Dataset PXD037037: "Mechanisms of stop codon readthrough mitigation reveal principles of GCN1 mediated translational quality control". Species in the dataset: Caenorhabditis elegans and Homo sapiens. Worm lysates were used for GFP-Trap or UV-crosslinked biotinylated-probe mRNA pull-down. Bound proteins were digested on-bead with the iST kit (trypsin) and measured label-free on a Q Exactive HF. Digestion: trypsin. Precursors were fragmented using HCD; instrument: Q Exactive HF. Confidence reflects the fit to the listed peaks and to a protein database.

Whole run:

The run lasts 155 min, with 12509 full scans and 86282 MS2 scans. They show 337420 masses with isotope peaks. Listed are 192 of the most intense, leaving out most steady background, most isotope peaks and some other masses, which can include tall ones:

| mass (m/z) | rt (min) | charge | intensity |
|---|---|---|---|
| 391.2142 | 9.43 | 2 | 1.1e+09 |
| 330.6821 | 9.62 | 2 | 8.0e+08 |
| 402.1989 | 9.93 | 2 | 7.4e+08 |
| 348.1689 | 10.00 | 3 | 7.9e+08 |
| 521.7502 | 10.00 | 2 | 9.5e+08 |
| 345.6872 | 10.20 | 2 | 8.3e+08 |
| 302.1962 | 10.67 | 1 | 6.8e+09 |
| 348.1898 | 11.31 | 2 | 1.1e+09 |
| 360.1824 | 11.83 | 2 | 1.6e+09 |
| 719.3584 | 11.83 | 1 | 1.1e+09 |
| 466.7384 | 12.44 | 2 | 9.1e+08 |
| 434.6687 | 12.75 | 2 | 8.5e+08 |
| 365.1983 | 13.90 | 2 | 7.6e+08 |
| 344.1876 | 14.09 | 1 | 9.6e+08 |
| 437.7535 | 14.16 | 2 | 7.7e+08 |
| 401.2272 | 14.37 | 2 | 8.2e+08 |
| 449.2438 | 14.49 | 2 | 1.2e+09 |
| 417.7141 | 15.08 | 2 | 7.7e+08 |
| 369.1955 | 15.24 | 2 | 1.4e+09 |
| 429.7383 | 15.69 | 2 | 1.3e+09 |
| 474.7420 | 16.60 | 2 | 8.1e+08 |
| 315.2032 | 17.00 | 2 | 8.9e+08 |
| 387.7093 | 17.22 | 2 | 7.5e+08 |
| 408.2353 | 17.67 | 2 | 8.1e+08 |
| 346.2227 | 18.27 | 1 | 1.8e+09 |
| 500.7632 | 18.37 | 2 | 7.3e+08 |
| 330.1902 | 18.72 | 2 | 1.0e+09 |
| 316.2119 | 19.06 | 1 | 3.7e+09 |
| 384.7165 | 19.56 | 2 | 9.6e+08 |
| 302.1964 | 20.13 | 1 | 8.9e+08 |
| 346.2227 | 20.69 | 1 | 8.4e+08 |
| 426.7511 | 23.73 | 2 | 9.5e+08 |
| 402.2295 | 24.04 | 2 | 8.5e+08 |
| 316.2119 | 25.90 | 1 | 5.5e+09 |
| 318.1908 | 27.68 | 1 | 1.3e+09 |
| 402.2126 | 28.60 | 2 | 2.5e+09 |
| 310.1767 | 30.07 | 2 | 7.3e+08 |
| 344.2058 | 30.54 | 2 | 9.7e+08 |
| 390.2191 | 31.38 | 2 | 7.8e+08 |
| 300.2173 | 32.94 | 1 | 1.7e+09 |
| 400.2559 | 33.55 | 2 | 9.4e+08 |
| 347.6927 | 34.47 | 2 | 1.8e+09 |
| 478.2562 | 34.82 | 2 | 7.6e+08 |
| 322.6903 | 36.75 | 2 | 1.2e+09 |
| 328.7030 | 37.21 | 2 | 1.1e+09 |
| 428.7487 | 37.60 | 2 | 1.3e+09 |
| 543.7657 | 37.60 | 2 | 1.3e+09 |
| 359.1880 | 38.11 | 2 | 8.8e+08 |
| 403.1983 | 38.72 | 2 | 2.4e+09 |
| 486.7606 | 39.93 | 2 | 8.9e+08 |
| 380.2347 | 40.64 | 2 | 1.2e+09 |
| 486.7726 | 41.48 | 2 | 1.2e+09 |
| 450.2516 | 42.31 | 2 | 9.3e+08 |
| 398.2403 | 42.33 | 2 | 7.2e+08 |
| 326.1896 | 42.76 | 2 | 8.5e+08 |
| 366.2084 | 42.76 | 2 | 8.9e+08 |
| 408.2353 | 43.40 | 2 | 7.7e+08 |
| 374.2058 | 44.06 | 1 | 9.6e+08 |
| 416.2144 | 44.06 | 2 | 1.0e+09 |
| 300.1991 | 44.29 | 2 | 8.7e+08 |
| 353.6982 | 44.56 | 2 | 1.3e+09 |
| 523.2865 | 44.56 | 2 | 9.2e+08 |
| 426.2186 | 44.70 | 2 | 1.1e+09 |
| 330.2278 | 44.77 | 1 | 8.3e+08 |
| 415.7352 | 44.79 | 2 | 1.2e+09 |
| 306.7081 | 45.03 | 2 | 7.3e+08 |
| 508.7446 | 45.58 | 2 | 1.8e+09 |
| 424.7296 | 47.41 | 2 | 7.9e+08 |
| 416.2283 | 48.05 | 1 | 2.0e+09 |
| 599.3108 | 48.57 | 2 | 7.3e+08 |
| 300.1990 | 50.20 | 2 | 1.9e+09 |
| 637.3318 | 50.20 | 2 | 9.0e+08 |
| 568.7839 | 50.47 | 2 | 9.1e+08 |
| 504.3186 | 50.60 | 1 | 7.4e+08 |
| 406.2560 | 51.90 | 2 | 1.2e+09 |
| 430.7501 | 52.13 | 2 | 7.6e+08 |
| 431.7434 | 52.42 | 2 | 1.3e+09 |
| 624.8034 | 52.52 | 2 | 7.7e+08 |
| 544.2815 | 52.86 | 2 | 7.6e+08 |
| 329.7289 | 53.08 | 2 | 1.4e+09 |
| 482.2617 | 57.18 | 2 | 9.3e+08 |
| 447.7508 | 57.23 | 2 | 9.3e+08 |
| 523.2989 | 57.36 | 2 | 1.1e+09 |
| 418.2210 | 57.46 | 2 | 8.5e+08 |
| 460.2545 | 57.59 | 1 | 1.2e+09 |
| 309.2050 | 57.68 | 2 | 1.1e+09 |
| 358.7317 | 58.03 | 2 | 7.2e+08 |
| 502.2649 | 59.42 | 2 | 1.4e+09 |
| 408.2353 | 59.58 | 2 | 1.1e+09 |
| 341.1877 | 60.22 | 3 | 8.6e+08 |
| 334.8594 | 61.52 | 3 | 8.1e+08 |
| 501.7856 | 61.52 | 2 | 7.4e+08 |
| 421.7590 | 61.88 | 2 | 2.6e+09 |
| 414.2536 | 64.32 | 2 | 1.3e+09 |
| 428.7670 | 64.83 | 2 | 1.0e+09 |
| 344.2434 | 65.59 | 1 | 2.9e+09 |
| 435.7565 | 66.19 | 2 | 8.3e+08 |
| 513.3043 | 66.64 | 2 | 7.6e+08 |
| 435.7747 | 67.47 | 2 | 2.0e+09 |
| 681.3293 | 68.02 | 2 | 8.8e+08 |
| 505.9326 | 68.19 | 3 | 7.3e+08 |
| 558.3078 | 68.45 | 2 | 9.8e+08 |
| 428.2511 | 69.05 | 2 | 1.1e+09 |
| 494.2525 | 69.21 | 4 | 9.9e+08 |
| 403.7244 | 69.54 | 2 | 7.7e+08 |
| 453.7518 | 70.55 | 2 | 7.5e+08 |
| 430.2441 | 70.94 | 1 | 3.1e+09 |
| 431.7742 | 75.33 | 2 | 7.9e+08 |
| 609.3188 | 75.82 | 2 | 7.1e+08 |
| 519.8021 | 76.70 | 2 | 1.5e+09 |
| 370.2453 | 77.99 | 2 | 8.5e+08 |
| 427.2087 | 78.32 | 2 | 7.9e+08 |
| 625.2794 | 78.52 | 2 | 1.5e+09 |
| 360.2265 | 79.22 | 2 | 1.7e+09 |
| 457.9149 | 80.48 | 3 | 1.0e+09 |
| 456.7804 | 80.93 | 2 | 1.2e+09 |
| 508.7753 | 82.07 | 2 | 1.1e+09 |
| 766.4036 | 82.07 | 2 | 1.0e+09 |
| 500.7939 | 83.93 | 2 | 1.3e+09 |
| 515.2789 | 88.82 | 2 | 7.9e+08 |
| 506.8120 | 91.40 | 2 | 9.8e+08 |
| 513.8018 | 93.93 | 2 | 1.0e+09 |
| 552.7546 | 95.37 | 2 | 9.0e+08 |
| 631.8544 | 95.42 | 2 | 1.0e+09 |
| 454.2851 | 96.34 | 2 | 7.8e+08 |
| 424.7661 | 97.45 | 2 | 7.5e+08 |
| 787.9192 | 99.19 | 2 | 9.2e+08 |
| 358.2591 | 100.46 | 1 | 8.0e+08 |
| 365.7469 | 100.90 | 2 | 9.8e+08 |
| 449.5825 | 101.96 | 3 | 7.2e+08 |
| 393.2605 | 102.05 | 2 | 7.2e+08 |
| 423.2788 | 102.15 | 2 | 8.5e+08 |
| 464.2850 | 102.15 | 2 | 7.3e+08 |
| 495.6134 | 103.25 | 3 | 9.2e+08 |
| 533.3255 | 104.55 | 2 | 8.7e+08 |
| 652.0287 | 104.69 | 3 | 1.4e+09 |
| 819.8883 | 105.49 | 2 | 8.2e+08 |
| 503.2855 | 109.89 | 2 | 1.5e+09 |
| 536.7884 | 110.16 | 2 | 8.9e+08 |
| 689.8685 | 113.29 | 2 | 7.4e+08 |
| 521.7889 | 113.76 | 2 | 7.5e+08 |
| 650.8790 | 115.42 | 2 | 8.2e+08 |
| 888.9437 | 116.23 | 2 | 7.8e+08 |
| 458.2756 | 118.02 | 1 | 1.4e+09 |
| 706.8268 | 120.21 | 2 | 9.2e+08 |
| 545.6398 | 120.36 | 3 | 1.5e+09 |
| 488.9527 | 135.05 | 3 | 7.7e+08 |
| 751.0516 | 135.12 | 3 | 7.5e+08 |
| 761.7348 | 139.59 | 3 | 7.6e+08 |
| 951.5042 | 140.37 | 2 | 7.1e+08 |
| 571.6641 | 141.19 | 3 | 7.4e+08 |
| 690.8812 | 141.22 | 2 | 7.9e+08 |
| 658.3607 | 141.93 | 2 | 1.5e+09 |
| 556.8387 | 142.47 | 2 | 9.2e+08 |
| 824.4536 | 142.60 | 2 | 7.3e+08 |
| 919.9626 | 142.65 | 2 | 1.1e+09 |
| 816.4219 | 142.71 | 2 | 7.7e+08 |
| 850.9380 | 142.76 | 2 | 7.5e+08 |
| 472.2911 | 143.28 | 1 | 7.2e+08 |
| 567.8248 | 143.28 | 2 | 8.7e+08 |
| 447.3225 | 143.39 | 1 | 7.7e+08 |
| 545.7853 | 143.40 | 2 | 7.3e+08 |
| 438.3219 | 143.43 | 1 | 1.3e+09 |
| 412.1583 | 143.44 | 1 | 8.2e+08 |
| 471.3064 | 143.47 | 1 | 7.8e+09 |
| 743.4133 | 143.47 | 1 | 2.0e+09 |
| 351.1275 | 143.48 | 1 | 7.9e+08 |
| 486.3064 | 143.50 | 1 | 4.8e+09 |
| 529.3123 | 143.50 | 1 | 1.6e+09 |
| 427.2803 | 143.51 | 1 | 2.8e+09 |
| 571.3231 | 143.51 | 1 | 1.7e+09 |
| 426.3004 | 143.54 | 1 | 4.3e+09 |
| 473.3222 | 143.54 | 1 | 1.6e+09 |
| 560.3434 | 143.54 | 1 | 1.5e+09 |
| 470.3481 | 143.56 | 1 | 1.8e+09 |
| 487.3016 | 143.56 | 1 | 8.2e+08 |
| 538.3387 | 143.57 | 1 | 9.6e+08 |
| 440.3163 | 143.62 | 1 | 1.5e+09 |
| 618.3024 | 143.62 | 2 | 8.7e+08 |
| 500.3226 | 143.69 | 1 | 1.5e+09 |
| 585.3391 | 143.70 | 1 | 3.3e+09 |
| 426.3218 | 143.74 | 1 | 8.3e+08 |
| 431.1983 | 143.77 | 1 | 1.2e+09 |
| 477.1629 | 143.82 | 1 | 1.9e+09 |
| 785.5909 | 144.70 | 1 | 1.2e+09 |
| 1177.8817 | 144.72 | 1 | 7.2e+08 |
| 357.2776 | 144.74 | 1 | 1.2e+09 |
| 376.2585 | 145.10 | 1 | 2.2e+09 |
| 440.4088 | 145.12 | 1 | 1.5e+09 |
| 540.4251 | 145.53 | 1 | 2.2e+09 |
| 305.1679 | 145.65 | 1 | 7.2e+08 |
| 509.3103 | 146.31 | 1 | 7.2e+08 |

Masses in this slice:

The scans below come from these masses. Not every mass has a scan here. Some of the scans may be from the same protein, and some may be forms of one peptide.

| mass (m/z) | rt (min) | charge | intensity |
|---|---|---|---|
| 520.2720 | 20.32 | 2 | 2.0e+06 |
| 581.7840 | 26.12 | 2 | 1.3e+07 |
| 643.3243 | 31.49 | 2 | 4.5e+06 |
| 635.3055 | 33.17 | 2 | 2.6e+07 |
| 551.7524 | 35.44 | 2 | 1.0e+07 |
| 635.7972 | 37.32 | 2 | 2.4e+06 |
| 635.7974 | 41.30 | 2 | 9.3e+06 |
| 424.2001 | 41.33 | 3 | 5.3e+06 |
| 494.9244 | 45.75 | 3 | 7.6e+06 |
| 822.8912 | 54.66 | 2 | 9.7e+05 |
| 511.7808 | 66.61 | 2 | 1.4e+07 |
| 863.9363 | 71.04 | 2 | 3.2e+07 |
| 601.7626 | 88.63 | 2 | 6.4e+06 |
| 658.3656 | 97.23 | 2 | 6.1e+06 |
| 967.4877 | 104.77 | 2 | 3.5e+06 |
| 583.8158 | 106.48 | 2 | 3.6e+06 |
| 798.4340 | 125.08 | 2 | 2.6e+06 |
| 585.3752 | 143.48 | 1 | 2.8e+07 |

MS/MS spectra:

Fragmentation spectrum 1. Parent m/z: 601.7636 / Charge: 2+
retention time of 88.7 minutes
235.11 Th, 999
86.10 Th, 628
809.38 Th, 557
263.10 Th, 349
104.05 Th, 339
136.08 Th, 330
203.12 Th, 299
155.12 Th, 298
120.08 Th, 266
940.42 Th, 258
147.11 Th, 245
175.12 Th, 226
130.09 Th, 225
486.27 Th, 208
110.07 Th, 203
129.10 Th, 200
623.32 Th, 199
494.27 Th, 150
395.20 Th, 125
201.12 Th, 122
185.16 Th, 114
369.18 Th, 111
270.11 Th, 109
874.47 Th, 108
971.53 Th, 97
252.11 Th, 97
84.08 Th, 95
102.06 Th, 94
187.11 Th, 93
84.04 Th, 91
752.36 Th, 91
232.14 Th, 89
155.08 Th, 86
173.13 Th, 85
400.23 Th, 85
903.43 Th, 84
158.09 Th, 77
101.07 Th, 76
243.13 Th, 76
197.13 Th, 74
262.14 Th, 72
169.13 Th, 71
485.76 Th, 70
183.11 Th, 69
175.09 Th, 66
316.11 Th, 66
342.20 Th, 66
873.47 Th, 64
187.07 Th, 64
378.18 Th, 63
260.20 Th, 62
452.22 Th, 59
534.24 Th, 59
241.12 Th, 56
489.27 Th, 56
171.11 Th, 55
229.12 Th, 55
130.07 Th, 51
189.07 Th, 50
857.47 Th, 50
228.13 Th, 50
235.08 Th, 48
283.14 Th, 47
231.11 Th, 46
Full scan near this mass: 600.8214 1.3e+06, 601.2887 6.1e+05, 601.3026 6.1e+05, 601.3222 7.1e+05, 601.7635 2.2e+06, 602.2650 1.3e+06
Plausible peptides:
* DFMGEEVYGR	99%
Ions assigned:
84.04	imm. E-H2O
102.06	imm. E
104.05	imm. M
120.08	imm. F
136.08	imm. Y
158.09	y1-NH3
175.12	y1
187.07	int(GE)
189.07	int(MG)
201.12	int(EV-CO)
229.12	int(EV)
232.14	y2
235.11	a2
263.10	b2
316.11	int(GEE)
378.18	y3-NH3
395.20	y3
494.27	y4
623.32	y5
752.36	y6
809.38	y7
940.42	y8

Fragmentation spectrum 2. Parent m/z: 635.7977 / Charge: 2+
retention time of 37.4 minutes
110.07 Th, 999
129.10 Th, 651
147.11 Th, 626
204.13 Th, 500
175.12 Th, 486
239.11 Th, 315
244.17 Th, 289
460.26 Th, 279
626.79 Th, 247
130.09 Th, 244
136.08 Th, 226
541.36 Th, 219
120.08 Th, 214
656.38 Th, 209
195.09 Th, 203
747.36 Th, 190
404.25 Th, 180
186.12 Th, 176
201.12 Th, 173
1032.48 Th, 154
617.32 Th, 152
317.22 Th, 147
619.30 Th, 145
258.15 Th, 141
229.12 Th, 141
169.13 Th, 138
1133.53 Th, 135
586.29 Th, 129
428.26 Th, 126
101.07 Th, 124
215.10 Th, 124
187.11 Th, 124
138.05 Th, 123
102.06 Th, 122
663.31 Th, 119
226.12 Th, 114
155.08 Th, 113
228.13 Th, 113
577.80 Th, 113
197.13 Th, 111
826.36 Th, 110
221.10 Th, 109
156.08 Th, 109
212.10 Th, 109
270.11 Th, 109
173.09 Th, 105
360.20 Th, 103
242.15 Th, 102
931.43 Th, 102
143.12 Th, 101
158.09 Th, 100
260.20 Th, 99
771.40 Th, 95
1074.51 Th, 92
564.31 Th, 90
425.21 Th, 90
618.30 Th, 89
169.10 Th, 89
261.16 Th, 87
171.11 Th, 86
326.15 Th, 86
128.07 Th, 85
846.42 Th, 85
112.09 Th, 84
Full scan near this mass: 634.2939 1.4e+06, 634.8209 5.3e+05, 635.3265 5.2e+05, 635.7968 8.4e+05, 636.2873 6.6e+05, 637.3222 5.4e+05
Plausible peptides:
* HTTC(cam)N(deam)DLPVGR	99%
Ions assigned:
110.07	imm. H
112.09	imm. R-NH3
158.09	y1-NH3
175.12	y1
221.10	b2-H2O
239.11	b2
428.26	y4
626.79	parent-H2O++
656.38	y6
771.40	y7
931.43	y8
1032.48	y9
1133.53	y10

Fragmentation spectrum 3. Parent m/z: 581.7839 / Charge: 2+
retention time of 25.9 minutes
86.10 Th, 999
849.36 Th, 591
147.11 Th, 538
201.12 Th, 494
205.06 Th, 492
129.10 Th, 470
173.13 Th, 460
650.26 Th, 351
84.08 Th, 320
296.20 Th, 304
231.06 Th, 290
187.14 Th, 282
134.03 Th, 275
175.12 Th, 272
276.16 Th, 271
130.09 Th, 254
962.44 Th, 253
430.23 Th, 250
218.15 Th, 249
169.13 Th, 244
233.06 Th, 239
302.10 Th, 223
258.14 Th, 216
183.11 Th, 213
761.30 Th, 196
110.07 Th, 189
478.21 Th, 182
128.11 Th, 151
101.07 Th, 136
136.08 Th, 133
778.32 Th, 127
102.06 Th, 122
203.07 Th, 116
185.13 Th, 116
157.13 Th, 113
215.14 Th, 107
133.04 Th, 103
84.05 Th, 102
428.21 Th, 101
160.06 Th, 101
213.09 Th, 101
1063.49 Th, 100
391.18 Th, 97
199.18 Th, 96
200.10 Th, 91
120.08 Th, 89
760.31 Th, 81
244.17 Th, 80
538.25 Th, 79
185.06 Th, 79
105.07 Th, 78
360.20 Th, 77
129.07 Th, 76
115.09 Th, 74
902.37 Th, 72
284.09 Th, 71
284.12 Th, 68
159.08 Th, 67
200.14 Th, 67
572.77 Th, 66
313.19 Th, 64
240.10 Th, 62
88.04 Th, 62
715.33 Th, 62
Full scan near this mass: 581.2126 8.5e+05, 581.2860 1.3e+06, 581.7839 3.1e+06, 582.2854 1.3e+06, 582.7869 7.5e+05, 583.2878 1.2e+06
Plausible peptides:
* VTIAQGDSDEK	99%
Ions assigned:
84.05	imm. E-H2O
84.08	imm. K-NH3
86.10	imm. L/I
88.04	imm. D
101.07	imm. Q
102.06	imm. E
129.10	y1-H2O
130.09	y1-NH3
147.11	y1
157.13	int(IA-CO)
173.13	a2
183.11	b2-H2O
185.06	int(DS-H2O)
185.13	int(IA)
187.14	int(TI-CO)
200.10	int(AQ)
201.12	b2
203.07	int(DS)
215.14	int(TI)
258.14	y2-H2O
276.16	y2
296.20	b3-H2O
313.19	int(IAQ)
391.18	y3
478.21	y4
572.77	parent-H2O++
650.26	y6
760.31	y7-H2O
761.30	y7-NH3
778.32	y7
849.36	y8
962.44	y9
1063.49	y10

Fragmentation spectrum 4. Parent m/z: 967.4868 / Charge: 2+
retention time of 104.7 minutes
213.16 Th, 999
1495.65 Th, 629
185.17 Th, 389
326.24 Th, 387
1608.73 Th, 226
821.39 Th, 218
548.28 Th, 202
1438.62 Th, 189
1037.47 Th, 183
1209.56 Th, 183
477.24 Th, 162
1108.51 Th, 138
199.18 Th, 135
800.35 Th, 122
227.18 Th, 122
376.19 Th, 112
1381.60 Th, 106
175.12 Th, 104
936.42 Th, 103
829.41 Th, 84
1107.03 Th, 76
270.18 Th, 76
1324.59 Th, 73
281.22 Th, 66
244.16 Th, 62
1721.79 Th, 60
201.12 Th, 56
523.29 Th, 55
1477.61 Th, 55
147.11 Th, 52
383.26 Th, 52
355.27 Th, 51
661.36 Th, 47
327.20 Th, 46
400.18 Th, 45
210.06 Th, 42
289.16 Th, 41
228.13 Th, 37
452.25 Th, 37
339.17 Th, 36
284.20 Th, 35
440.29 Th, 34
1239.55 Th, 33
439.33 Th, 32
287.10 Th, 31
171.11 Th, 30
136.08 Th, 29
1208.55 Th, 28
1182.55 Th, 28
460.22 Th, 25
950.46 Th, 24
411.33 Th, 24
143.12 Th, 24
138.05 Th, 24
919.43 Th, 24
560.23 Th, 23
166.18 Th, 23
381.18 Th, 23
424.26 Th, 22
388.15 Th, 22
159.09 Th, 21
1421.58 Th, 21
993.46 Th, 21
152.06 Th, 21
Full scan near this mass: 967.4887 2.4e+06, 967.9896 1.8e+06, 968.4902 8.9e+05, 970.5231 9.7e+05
Plausible peptides:
* VIILGGGDTATDC(cam)IATSNR	99%
Ions assigned:
143.12	int(LG-CO)
171.11	int(LG)
175.12	y1
185.17	a2
199.18	int(II-CO)
213.16	b2
227.18	int(II)
228.13	int(LGG)
284.20	int(ILG)
287.10	int(GGGD)
289.16	y2
326.24	b3
376.19	y3
411.33	a4
439.33	b4
460.22	y4-NH3
477.24	y4
548.28	y5
661.36	y6
821.39	y7
936.42	y8
1037.47	y9
1108.51	y10
1209.56	y11
1324.59	y12
1381.60	y13
1421.58	y14-NH3
1438.62	y14
1495.65	y15
1608.73	y16

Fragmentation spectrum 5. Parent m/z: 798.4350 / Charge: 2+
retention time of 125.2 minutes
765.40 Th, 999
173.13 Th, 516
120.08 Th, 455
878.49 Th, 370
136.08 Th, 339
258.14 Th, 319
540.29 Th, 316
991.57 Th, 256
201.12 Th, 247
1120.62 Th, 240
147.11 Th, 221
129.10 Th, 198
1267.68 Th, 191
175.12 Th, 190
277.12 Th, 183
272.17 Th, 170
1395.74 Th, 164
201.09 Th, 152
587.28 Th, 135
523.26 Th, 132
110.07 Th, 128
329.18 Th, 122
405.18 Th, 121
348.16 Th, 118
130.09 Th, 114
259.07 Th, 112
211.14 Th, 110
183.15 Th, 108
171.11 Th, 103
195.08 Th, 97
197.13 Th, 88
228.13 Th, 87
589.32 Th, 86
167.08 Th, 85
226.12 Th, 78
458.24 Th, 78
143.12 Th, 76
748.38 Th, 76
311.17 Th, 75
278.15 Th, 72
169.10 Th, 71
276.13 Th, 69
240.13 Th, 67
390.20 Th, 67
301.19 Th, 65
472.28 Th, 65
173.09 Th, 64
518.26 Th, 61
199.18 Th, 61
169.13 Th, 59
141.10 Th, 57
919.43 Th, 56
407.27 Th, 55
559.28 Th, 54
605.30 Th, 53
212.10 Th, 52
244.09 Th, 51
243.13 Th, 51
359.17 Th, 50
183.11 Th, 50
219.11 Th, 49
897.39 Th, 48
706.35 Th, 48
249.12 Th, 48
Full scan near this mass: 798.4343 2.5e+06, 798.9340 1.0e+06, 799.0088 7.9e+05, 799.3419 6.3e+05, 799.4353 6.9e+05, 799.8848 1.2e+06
Plausible peptides:
* TVGAFEILPQPGPNR	99%
Ions assigned:
120.08	imm. F
173.13	a2
175.12	y1
183.11	b2-H2O
183.15	int(LP-CO)
201.12	b2
211.14	int(LP)
212.10	int(PN)
219.11	int(AF)
226.12	int(PQ)
228.13	int(VGA)
240.13	b3-H2O
243.13	int(EI)
249.12	int(FE-CO)
258.14	b3
276.13	int(GAF)
277.12	int(FE)
301.19	a4
311.17	b4-H2O
329.18	b4
348.16	int(AFE)
390.20	int(FEI)
405.18	int(GAFE)
458.24	b5-H2O
523.26	y5-NH3
540.29	y5
587.28	b6-H2O
605.30	b6
748.38	y7-NH3
765.40	y7
878.49	y8
991.57	y9
1120.62	y10
1267.68	y11
1395.74	y13

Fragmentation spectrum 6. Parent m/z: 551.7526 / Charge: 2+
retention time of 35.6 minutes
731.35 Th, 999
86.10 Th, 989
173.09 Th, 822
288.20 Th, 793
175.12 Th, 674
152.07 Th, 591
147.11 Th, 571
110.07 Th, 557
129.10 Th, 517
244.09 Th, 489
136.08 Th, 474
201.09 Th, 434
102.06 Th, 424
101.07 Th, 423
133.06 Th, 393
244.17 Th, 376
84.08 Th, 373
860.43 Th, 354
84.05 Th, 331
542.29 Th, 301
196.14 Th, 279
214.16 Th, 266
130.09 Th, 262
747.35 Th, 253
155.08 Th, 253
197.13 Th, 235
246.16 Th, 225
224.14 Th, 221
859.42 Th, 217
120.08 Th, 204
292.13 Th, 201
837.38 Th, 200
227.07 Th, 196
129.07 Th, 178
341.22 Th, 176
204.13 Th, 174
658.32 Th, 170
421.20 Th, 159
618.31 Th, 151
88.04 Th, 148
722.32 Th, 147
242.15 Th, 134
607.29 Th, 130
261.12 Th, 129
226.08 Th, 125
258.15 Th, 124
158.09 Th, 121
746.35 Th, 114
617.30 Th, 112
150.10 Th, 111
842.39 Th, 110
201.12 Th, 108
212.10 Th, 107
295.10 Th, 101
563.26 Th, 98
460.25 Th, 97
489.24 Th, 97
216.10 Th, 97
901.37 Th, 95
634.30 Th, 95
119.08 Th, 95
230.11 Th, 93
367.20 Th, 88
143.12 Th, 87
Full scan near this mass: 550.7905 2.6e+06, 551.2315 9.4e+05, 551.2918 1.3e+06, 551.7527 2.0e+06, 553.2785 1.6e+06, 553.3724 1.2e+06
Plausible peptides:
* DQQPAC(cam)N(deam)LR	99%
Ions assigned:
84.05	imm. Q-NH3
86.10	imm. L/I
88.04	a1
101.07	imm. Q
158.09	y1-NH3
175.12	y1
216.10	a2
226.08	b2-H2O
227.07	b2-NH3
244.09	b2
288.20	y2
563.26	y4
634.30	y5
731.35	y6
842.39	y7-NH3

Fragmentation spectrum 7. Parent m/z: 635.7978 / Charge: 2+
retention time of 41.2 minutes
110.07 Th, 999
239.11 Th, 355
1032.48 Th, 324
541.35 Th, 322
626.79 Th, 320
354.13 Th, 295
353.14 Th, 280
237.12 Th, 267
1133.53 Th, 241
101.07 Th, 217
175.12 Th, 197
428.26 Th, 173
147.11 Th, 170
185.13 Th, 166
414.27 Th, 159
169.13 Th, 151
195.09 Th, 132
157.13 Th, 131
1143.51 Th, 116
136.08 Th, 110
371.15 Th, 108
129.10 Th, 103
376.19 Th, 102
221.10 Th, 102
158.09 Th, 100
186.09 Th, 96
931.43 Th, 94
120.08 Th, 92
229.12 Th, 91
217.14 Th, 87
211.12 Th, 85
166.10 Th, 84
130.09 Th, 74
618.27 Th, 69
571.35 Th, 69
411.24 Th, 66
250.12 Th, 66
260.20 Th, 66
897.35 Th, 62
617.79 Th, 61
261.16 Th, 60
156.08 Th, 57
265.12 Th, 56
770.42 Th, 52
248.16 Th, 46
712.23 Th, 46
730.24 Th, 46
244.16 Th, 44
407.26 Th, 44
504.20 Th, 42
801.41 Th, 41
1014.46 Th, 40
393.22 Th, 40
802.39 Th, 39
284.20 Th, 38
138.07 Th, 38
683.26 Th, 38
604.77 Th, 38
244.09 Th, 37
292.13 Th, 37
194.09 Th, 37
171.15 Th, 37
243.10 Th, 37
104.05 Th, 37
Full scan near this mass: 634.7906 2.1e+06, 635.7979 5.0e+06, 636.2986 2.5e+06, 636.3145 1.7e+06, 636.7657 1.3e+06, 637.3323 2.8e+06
The same precursor as scan 2, but 4 min later. The peaks in common include scan 2's b2, y1, y4, y8, y9 and y10.
Plausible peptides:
* HTTC(cam)N(deam)DLPVGR	95%
Ions assigned:
110.07	imm. H
158.09	y1-NH3
175.12	y1
211.12	a2
221.10	b2-H2O
229.12	int(DL)
239.11	b2
411.24	y4-NH3
428.26	y4
541.35	y5
626.79	parent-H2O++
712.23	b6-H2O
730.24	b6
931.43	y8
1014.46	y9-H2O
1032.48	y9
1133.53	y10

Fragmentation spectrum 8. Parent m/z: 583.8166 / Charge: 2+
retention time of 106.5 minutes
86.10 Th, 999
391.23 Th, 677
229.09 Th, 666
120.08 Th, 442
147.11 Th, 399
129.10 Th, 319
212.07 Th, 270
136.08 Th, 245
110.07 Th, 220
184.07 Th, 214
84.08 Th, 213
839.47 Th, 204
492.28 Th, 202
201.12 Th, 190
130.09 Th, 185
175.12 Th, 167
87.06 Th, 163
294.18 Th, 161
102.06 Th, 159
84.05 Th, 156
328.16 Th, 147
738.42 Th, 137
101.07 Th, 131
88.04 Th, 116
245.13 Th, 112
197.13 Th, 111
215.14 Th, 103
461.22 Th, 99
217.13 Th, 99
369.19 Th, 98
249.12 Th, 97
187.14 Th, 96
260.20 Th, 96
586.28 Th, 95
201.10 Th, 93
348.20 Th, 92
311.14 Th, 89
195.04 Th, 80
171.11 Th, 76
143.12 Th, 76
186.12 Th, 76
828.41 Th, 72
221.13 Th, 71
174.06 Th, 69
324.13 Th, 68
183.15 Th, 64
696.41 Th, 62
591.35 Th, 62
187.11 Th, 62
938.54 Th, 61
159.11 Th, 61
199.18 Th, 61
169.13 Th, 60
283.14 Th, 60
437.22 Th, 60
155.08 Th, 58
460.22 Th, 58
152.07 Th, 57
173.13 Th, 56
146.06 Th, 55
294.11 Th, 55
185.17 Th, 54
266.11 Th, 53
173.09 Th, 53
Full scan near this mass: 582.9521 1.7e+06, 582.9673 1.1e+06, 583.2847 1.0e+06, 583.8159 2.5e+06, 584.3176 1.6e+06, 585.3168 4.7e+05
Plausible peptides:
* NNVTFVTPFK	99%
Ions assigned:
84.08	imm. K-NH3
87.06	a1
120.08	imm. F
129.10	y1-H2O
130.09	y1-NH3
147.11	y1
173.13	int(VT-CO)
201.10	a2
201.12	int(VT)
212.07	b2-NH3
217.13	int(PF-CO)
221.13	int(TF-CO)
229.09	b2
245.13	int(PF)
249.12	int(TF)
294.18	y2
311.14	b3-NH3
328.16	b3
348.20	int(VTF)
391.23	y3
492.28	y4
591.35	y5
738.42	y6
839.47	y7
938.54	y8

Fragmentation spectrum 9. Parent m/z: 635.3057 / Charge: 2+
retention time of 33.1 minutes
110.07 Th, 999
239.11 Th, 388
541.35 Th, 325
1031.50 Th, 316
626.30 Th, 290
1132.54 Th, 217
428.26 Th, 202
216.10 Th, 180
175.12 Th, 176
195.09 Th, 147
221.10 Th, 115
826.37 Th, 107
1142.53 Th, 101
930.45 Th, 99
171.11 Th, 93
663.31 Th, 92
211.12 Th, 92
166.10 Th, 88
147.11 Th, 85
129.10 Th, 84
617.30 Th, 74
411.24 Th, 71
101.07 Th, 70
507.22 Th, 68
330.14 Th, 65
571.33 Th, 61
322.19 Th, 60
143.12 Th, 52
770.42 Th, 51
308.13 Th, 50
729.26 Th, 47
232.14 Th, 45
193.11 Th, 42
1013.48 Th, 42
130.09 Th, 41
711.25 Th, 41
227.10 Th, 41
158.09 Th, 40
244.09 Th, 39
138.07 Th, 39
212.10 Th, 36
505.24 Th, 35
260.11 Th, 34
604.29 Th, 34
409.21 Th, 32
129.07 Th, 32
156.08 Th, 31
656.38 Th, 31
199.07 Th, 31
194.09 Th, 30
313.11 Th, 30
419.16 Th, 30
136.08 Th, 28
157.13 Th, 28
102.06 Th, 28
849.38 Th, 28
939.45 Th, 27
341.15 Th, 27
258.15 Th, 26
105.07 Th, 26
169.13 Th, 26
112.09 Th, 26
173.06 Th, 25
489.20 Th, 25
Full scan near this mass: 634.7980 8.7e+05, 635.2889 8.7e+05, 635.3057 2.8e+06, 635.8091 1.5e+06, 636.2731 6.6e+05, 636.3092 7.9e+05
Relative to scan 2, this peptide measures about 0.98 Da lighter. Recurring here: scan 2's b2, y1, y4 and y6. Shifted by that mass: scan 2's y7 to 770.42, y8 to 930.45, y9 to 1031.50, y10 to 1132.54.
Plausible peptides:
* HTTC(cam)NDLPVGR	99%
Ions assigned:
110.07	imm. H
112.09	imm. R-NH3
158.09	y1-NH3
175.12	y1
211.12	a2
221.10	b2-H2O
232.14	y2
239.11	b2
411.24	y4-NH3
428.26	y4
541.35	y5
626.30	parent-H2O++
656.38	y6
711.25	b6-H2O
729.26	b6
770.42	y7
930.45	y8
1013.48	y9-H2O
1031.50	y9
1132.54	y10

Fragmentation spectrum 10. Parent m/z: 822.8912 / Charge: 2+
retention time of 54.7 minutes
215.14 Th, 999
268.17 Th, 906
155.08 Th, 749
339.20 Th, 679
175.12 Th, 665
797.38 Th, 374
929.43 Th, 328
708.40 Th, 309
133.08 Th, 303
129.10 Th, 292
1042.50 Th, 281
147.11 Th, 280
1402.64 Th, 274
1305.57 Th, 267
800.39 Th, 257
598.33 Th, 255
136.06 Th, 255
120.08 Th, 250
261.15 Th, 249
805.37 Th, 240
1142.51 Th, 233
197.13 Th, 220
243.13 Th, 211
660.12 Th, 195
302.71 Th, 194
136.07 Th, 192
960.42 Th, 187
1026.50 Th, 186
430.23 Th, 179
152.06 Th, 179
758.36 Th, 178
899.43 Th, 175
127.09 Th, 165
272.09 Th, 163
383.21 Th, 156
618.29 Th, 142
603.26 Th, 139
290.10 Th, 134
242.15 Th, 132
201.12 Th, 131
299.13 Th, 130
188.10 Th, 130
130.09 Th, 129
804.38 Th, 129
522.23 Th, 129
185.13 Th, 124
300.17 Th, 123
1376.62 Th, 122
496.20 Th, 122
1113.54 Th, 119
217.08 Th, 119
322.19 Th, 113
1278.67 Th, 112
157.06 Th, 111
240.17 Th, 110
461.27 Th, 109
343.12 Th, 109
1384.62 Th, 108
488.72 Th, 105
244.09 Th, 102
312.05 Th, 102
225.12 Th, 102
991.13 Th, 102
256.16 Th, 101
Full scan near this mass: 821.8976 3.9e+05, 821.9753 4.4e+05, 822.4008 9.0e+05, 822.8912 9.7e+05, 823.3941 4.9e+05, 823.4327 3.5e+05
Plausible peptides:
* EISDSALESDHSINK	99%
Ions assigned:
129.10	y1-H2O
130.09	y1-NH3
147.11	y1
215.14	a2
225.12	b2-H2O
243.13	b2
261.15	y2
272.09	int(SDS-H2O)
290.10	int(SDS)
461.27	y4
598.33	y5
603.26	b6
758.36	y14++
800.39	y7
929.43	y8
1042.50	y9
1113.54	y10
1384.62	b13
1402.64	y13

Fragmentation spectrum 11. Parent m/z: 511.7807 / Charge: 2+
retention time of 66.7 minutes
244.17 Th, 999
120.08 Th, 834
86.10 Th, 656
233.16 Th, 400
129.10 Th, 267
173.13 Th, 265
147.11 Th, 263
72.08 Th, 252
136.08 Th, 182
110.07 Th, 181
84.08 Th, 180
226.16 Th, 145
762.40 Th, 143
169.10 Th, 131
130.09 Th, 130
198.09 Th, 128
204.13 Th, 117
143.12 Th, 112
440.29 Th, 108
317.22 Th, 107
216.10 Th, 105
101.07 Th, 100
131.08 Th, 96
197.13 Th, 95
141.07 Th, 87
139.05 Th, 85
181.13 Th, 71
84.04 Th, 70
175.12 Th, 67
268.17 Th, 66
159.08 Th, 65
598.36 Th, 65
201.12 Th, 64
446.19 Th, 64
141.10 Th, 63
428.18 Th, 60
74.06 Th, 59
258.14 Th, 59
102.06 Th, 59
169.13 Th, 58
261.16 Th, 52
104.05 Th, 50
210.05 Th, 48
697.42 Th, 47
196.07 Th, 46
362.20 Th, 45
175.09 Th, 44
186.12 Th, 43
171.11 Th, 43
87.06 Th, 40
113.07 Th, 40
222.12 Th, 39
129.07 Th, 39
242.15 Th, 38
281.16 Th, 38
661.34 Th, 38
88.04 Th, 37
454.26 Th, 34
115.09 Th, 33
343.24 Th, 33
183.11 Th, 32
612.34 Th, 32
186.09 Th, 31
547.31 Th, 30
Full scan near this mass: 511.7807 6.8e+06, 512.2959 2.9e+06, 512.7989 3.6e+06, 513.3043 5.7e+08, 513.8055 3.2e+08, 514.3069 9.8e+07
Plausible peptides:
* FLTNTEIGK	99%
Ions assigned:
74.06	imm. T
84.04	imm. E-H2O
84.08	imm. K-NH3
86.10	imm. L/I
87.06	imm. N
102.06	imm. E
120.08	imm. F
129.10	y1-H2O
130.09	y1-NH3
147.11	y1
186.12	y2-H2O
204.13	y2
233.16	a2
261.16	b2
317.22	y3
362.20	b3
446.19	int(TNTE)
547.31	y5
661.34	y6
762.40	y7

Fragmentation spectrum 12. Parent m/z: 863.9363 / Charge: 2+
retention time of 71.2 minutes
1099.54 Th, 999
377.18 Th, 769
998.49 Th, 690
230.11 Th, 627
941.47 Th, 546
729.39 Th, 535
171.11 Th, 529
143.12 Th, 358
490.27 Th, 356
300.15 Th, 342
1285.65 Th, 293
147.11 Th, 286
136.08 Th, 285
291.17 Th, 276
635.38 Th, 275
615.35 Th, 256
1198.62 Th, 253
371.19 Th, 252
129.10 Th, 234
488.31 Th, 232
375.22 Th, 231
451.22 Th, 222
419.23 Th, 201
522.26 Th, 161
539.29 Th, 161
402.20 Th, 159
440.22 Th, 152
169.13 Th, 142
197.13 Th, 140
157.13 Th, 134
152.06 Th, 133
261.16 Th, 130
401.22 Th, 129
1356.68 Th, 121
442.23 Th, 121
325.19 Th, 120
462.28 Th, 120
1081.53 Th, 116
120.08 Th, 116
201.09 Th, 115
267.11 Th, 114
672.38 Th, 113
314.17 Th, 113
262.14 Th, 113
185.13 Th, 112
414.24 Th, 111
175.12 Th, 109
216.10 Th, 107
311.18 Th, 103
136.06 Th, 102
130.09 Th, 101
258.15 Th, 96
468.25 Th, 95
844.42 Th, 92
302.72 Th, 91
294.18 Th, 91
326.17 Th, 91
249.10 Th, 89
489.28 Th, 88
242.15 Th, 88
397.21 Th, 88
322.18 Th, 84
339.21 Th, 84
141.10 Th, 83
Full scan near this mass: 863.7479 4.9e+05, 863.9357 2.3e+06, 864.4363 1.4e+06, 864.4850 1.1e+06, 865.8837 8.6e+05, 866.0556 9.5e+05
Plausible peptides:
* GLEAASVTGPDGGPVQGSK	99%
Ions assigned:
129.10	y1-H2O
130.09	y1-NH3
143.12	a2
147.11	y1
169.13	int(PV-CO)
171.11	b2
197.13	int(PV)
201.09	int(EA)
230.11	int(AAS)
258.15	int(ASV)
291.17	y3
300.15	b3
314.17	int(LEA)
325.19	int(PVQ)
371.19	b4
401.22	y4-H2O
402.20	y4-NH3
414.24	a5
419.23	y4
442.23	b5
615.35	y6
672.38	y7
729.39	b8
844.42	y9
941.47	y10
998.49	b11
1081.53	y12-H2O
1099.54	y12
1198.62	y13
1285.65	y14
1356.68	y15

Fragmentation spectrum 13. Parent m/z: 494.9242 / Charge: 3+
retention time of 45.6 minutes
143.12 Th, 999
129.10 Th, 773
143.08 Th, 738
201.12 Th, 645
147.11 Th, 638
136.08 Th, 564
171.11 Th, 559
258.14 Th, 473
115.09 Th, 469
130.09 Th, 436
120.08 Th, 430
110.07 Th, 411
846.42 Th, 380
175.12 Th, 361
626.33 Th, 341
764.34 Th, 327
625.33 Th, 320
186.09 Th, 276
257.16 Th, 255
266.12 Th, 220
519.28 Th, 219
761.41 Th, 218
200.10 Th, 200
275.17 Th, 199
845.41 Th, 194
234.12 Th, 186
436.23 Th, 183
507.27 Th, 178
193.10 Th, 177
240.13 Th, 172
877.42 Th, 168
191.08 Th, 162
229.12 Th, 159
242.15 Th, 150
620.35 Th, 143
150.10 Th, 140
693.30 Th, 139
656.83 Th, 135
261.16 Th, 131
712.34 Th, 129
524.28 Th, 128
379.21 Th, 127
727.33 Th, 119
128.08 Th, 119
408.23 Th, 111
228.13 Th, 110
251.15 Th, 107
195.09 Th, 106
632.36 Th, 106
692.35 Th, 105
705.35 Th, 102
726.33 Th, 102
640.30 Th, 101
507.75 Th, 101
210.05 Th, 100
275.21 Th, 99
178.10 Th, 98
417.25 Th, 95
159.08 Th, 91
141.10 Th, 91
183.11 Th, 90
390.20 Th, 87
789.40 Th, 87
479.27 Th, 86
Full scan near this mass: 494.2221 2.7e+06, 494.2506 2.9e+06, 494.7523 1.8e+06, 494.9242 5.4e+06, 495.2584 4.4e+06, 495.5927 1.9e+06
Plausible peptides:
* VAGIAGHIASTDDQK	99%
Ions assigned:
110.07	imm. H
129.10	y1-H2O
130.09	y1-NH3
143.12	a2
147.11	y1
171.11	b2
228.13	b3
242.15	int(AGI)
257.16	y2-H2O
258.14	y2-NH3
266.12	int(AGH)
275.17	y2
379.21	int(IAGH)
390.20	y3
507.75	y9++
656.83	y13++
692.35	y14++
693.30	y6
764.34	y7
877.42	y8
Apparently also in the isolation window: AAGYTTTFR (2+), giving b2 143.08, y1 175.12, b3 200.10, y4 524.28, y5 625.33, y7 845.41

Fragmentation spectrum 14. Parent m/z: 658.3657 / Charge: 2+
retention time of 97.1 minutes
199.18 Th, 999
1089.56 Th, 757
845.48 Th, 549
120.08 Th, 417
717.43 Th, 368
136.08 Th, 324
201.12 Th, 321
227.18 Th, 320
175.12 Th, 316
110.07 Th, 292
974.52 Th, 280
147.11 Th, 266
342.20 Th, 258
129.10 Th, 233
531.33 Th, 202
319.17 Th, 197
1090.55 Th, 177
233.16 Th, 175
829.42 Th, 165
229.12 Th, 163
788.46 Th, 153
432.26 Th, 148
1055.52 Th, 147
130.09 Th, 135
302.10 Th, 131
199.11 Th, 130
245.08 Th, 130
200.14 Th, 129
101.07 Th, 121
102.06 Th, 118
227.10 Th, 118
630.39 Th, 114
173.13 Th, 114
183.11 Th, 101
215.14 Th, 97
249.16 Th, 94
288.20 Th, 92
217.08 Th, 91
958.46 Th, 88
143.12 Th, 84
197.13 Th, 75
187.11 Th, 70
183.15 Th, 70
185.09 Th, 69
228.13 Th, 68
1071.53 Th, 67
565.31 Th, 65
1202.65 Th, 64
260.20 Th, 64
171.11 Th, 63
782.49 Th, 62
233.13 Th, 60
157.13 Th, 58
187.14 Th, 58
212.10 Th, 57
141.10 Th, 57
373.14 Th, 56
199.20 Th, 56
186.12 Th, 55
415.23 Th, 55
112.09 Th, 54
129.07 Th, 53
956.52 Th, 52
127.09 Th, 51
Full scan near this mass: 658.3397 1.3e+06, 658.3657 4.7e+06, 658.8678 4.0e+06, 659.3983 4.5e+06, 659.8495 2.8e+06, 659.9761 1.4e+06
Plausible peptides:
* LLDEGASVVIGSR	99%
Ions assigned:
101.07	int(GA-CO)
102.06	imm. E
112.09	imm. R-NH3
129.07	int(GA)
143.12	int(IG-CO)
171.11	int(IG)
175.12	y1
187.11	int(SV)
199.18	a2
201.12	int(LD-CO)
217.08	int(DE-CO)
227.18	b2
229.12	int(LD)
245.08	int(DE)
302.10	int(DEG)
319.17	y3
342.20	b3
373.14	int(DEGA)
415.23	y4-NH3
432.26	y4
531.33	y5
630.39	y6
717.43	y7
788.46	y8
845.48	y9
956.52	y10-H2O
974.52	y10
1089.56	y11
1202.65	y12

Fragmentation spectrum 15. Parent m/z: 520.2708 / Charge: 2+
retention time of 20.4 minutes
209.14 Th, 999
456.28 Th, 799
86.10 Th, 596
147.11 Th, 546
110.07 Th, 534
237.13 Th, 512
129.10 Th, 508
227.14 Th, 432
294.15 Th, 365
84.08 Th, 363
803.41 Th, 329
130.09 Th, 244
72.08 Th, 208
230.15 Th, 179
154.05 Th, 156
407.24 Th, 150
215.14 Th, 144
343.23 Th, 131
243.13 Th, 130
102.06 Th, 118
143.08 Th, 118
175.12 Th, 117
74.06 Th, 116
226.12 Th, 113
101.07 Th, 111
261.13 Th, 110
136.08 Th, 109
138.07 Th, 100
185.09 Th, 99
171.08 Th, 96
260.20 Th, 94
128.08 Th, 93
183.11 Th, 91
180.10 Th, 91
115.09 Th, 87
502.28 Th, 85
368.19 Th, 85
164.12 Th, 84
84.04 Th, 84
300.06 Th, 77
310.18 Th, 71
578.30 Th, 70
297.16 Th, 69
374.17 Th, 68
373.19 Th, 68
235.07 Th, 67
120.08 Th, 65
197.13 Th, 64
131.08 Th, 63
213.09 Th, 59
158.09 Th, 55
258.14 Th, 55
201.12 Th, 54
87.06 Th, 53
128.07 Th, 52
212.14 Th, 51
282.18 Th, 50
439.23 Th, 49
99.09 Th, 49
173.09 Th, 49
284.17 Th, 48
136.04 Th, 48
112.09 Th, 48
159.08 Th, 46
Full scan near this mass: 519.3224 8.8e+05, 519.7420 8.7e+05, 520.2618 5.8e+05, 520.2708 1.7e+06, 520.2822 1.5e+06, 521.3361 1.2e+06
Plausible peptides:
* HVPQAAASMK	90%
Ions assigned:
72.08	imm. V
84.04	imm. Q-NH3
84.08	imm. K-NH3
101.07	imm. Q
110.07	imm. H
129.10	y1-H2O
130.09	y1-NH3
147.11	y1
209.14	a2
237.13	b2
258.14	b5-H2O++
261.13	y2-NH3
294.15	b6-NH3++
297.16	int(PQA)
368.19	int(PQAA)
578.30	y6
803.41	y8

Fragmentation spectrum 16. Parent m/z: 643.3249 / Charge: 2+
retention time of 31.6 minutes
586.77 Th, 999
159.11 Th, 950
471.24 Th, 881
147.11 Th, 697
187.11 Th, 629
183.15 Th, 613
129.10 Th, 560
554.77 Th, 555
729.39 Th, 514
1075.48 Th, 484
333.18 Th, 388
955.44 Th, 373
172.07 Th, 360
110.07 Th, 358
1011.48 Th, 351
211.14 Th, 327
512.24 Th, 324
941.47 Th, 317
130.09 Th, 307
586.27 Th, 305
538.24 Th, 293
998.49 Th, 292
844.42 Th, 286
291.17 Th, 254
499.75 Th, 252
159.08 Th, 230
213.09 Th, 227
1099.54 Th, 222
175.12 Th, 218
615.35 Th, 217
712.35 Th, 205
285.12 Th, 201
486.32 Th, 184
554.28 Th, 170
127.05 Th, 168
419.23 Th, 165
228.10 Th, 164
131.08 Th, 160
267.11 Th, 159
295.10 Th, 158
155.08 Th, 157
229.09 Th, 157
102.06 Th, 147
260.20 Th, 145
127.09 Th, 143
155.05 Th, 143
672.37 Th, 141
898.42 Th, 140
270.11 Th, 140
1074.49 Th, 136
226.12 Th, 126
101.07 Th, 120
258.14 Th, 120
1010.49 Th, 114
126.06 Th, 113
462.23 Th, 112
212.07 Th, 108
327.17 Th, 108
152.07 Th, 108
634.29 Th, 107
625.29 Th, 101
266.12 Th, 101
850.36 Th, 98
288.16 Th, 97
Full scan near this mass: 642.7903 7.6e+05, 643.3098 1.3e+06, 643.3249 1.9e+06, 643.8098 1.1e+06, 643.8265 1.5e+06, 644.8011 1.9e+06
Against scan 12, this peptide measures about 441.22 Da lighter. The peaks in common include that scan's y1, y3, y4, y6, y7, y9, y10 and y12.
Plausible peptides:
* SVTGPDGGPVQGSK	99%
Ions assigned:
101.07	imm. Q
129.10	y1-H2O
130.09	y1-NH3
147.11	y1
159.11	a2
187.11	b2
258.14	int(VTG)
270.11	int(GPD)
288.16	b3
291.17	y3
327.17	b4-H2O
419.23	y4
462.23	y10-H2O++
471.24	y10++
499.75	y11++
615.35	y6
672.37	y7
729.39	y8
844.42	y9
941.47	y10
998.49	y11
1099.54	y12

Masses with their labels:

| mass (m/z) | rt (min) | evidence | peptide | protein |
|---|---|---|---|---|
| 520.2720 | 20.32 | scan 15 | HVPQAAASMK | phdh-1 |
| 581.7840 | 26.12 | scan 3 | VTIAQGDSDEK | mrps-22 |
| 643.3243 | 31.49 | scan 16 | SVTGPDGGPVQGSK | cey-1 |
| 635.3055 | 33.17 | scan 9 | HTTC(cam)NDLPVGR | prdx-3 |
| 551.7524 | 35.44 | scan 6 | DQQPAC(cam)N(deam)LR | C48E7.1 |
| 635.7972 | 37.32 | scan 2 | HTTC(cam)N(deam)DLPVGR | prdx-3 |
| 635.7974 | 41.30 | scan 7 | HTTC(cam)N(deam)DLPVGR | prdx-3 |
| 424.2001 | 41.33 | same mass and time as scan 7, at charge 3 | HTTC(cam)N(deam)DLPVGR | prdx-3 |
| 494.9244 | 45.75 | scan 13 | VAGIAGHIASTDDQK | dhrs-4 |
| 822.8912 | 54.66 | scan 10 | EISDSALESDHSINK | C36A4.4 |
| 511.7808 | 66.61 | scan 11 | FLTNTEIGK | glutamate synthase (NADH) (K8F7V7) |
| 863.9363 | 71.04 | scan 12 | GLEAASVTGPDGGPVQGSK | cey-1 |
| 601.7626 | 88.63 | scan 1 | DFMGEEVYGR | phdh-1 |
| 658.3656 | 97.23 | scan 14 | LLDEGASVVIGSR | dhrs-4 |
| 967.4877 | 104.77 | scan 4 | VIILGGGDTATDC(cam)IATSNR | glutamate synthase (NADH) (K8F7V7) |
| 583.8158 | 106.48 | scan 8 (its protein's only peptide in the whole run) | NNVTFVTPFK | Beta'-coat protein (A0A1D3PDA8) (rests on one peptide) |
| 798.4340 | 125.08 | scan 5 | TVGAFEILPQPGPNR | glutamate synthase (NADH) (K8F7V7) |
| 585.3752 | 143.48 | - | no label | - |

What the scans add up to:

- Scans 1 and 15: 2 peptides of D-3-phosphoglycerate dehydrogenase (phdh-1, O17626). These scans cover residues 120-129 and 137-146 of its 322 residues.
- Scans 4, 5 and 11: 3 peptides of glutamate synthase (NADH) (CELE_W07E11.1, K8F7V7). These scans cover residues 1891-1899, 1966-1984 and 1989-2003 of its 2185 residues.
- Scans 12 and 16: 2 peptides of CSD domain-containing protein (cey-1, O62213). These scans cover residues 81-99 of its 208 residues.
- Scans 13 and 14: 2 peptides of Dehydrogenase/reductase SDR family member 4 (dhrs-4, G5EGA6). These scans cover residues 30-42 and 62-76 of its 260 residues.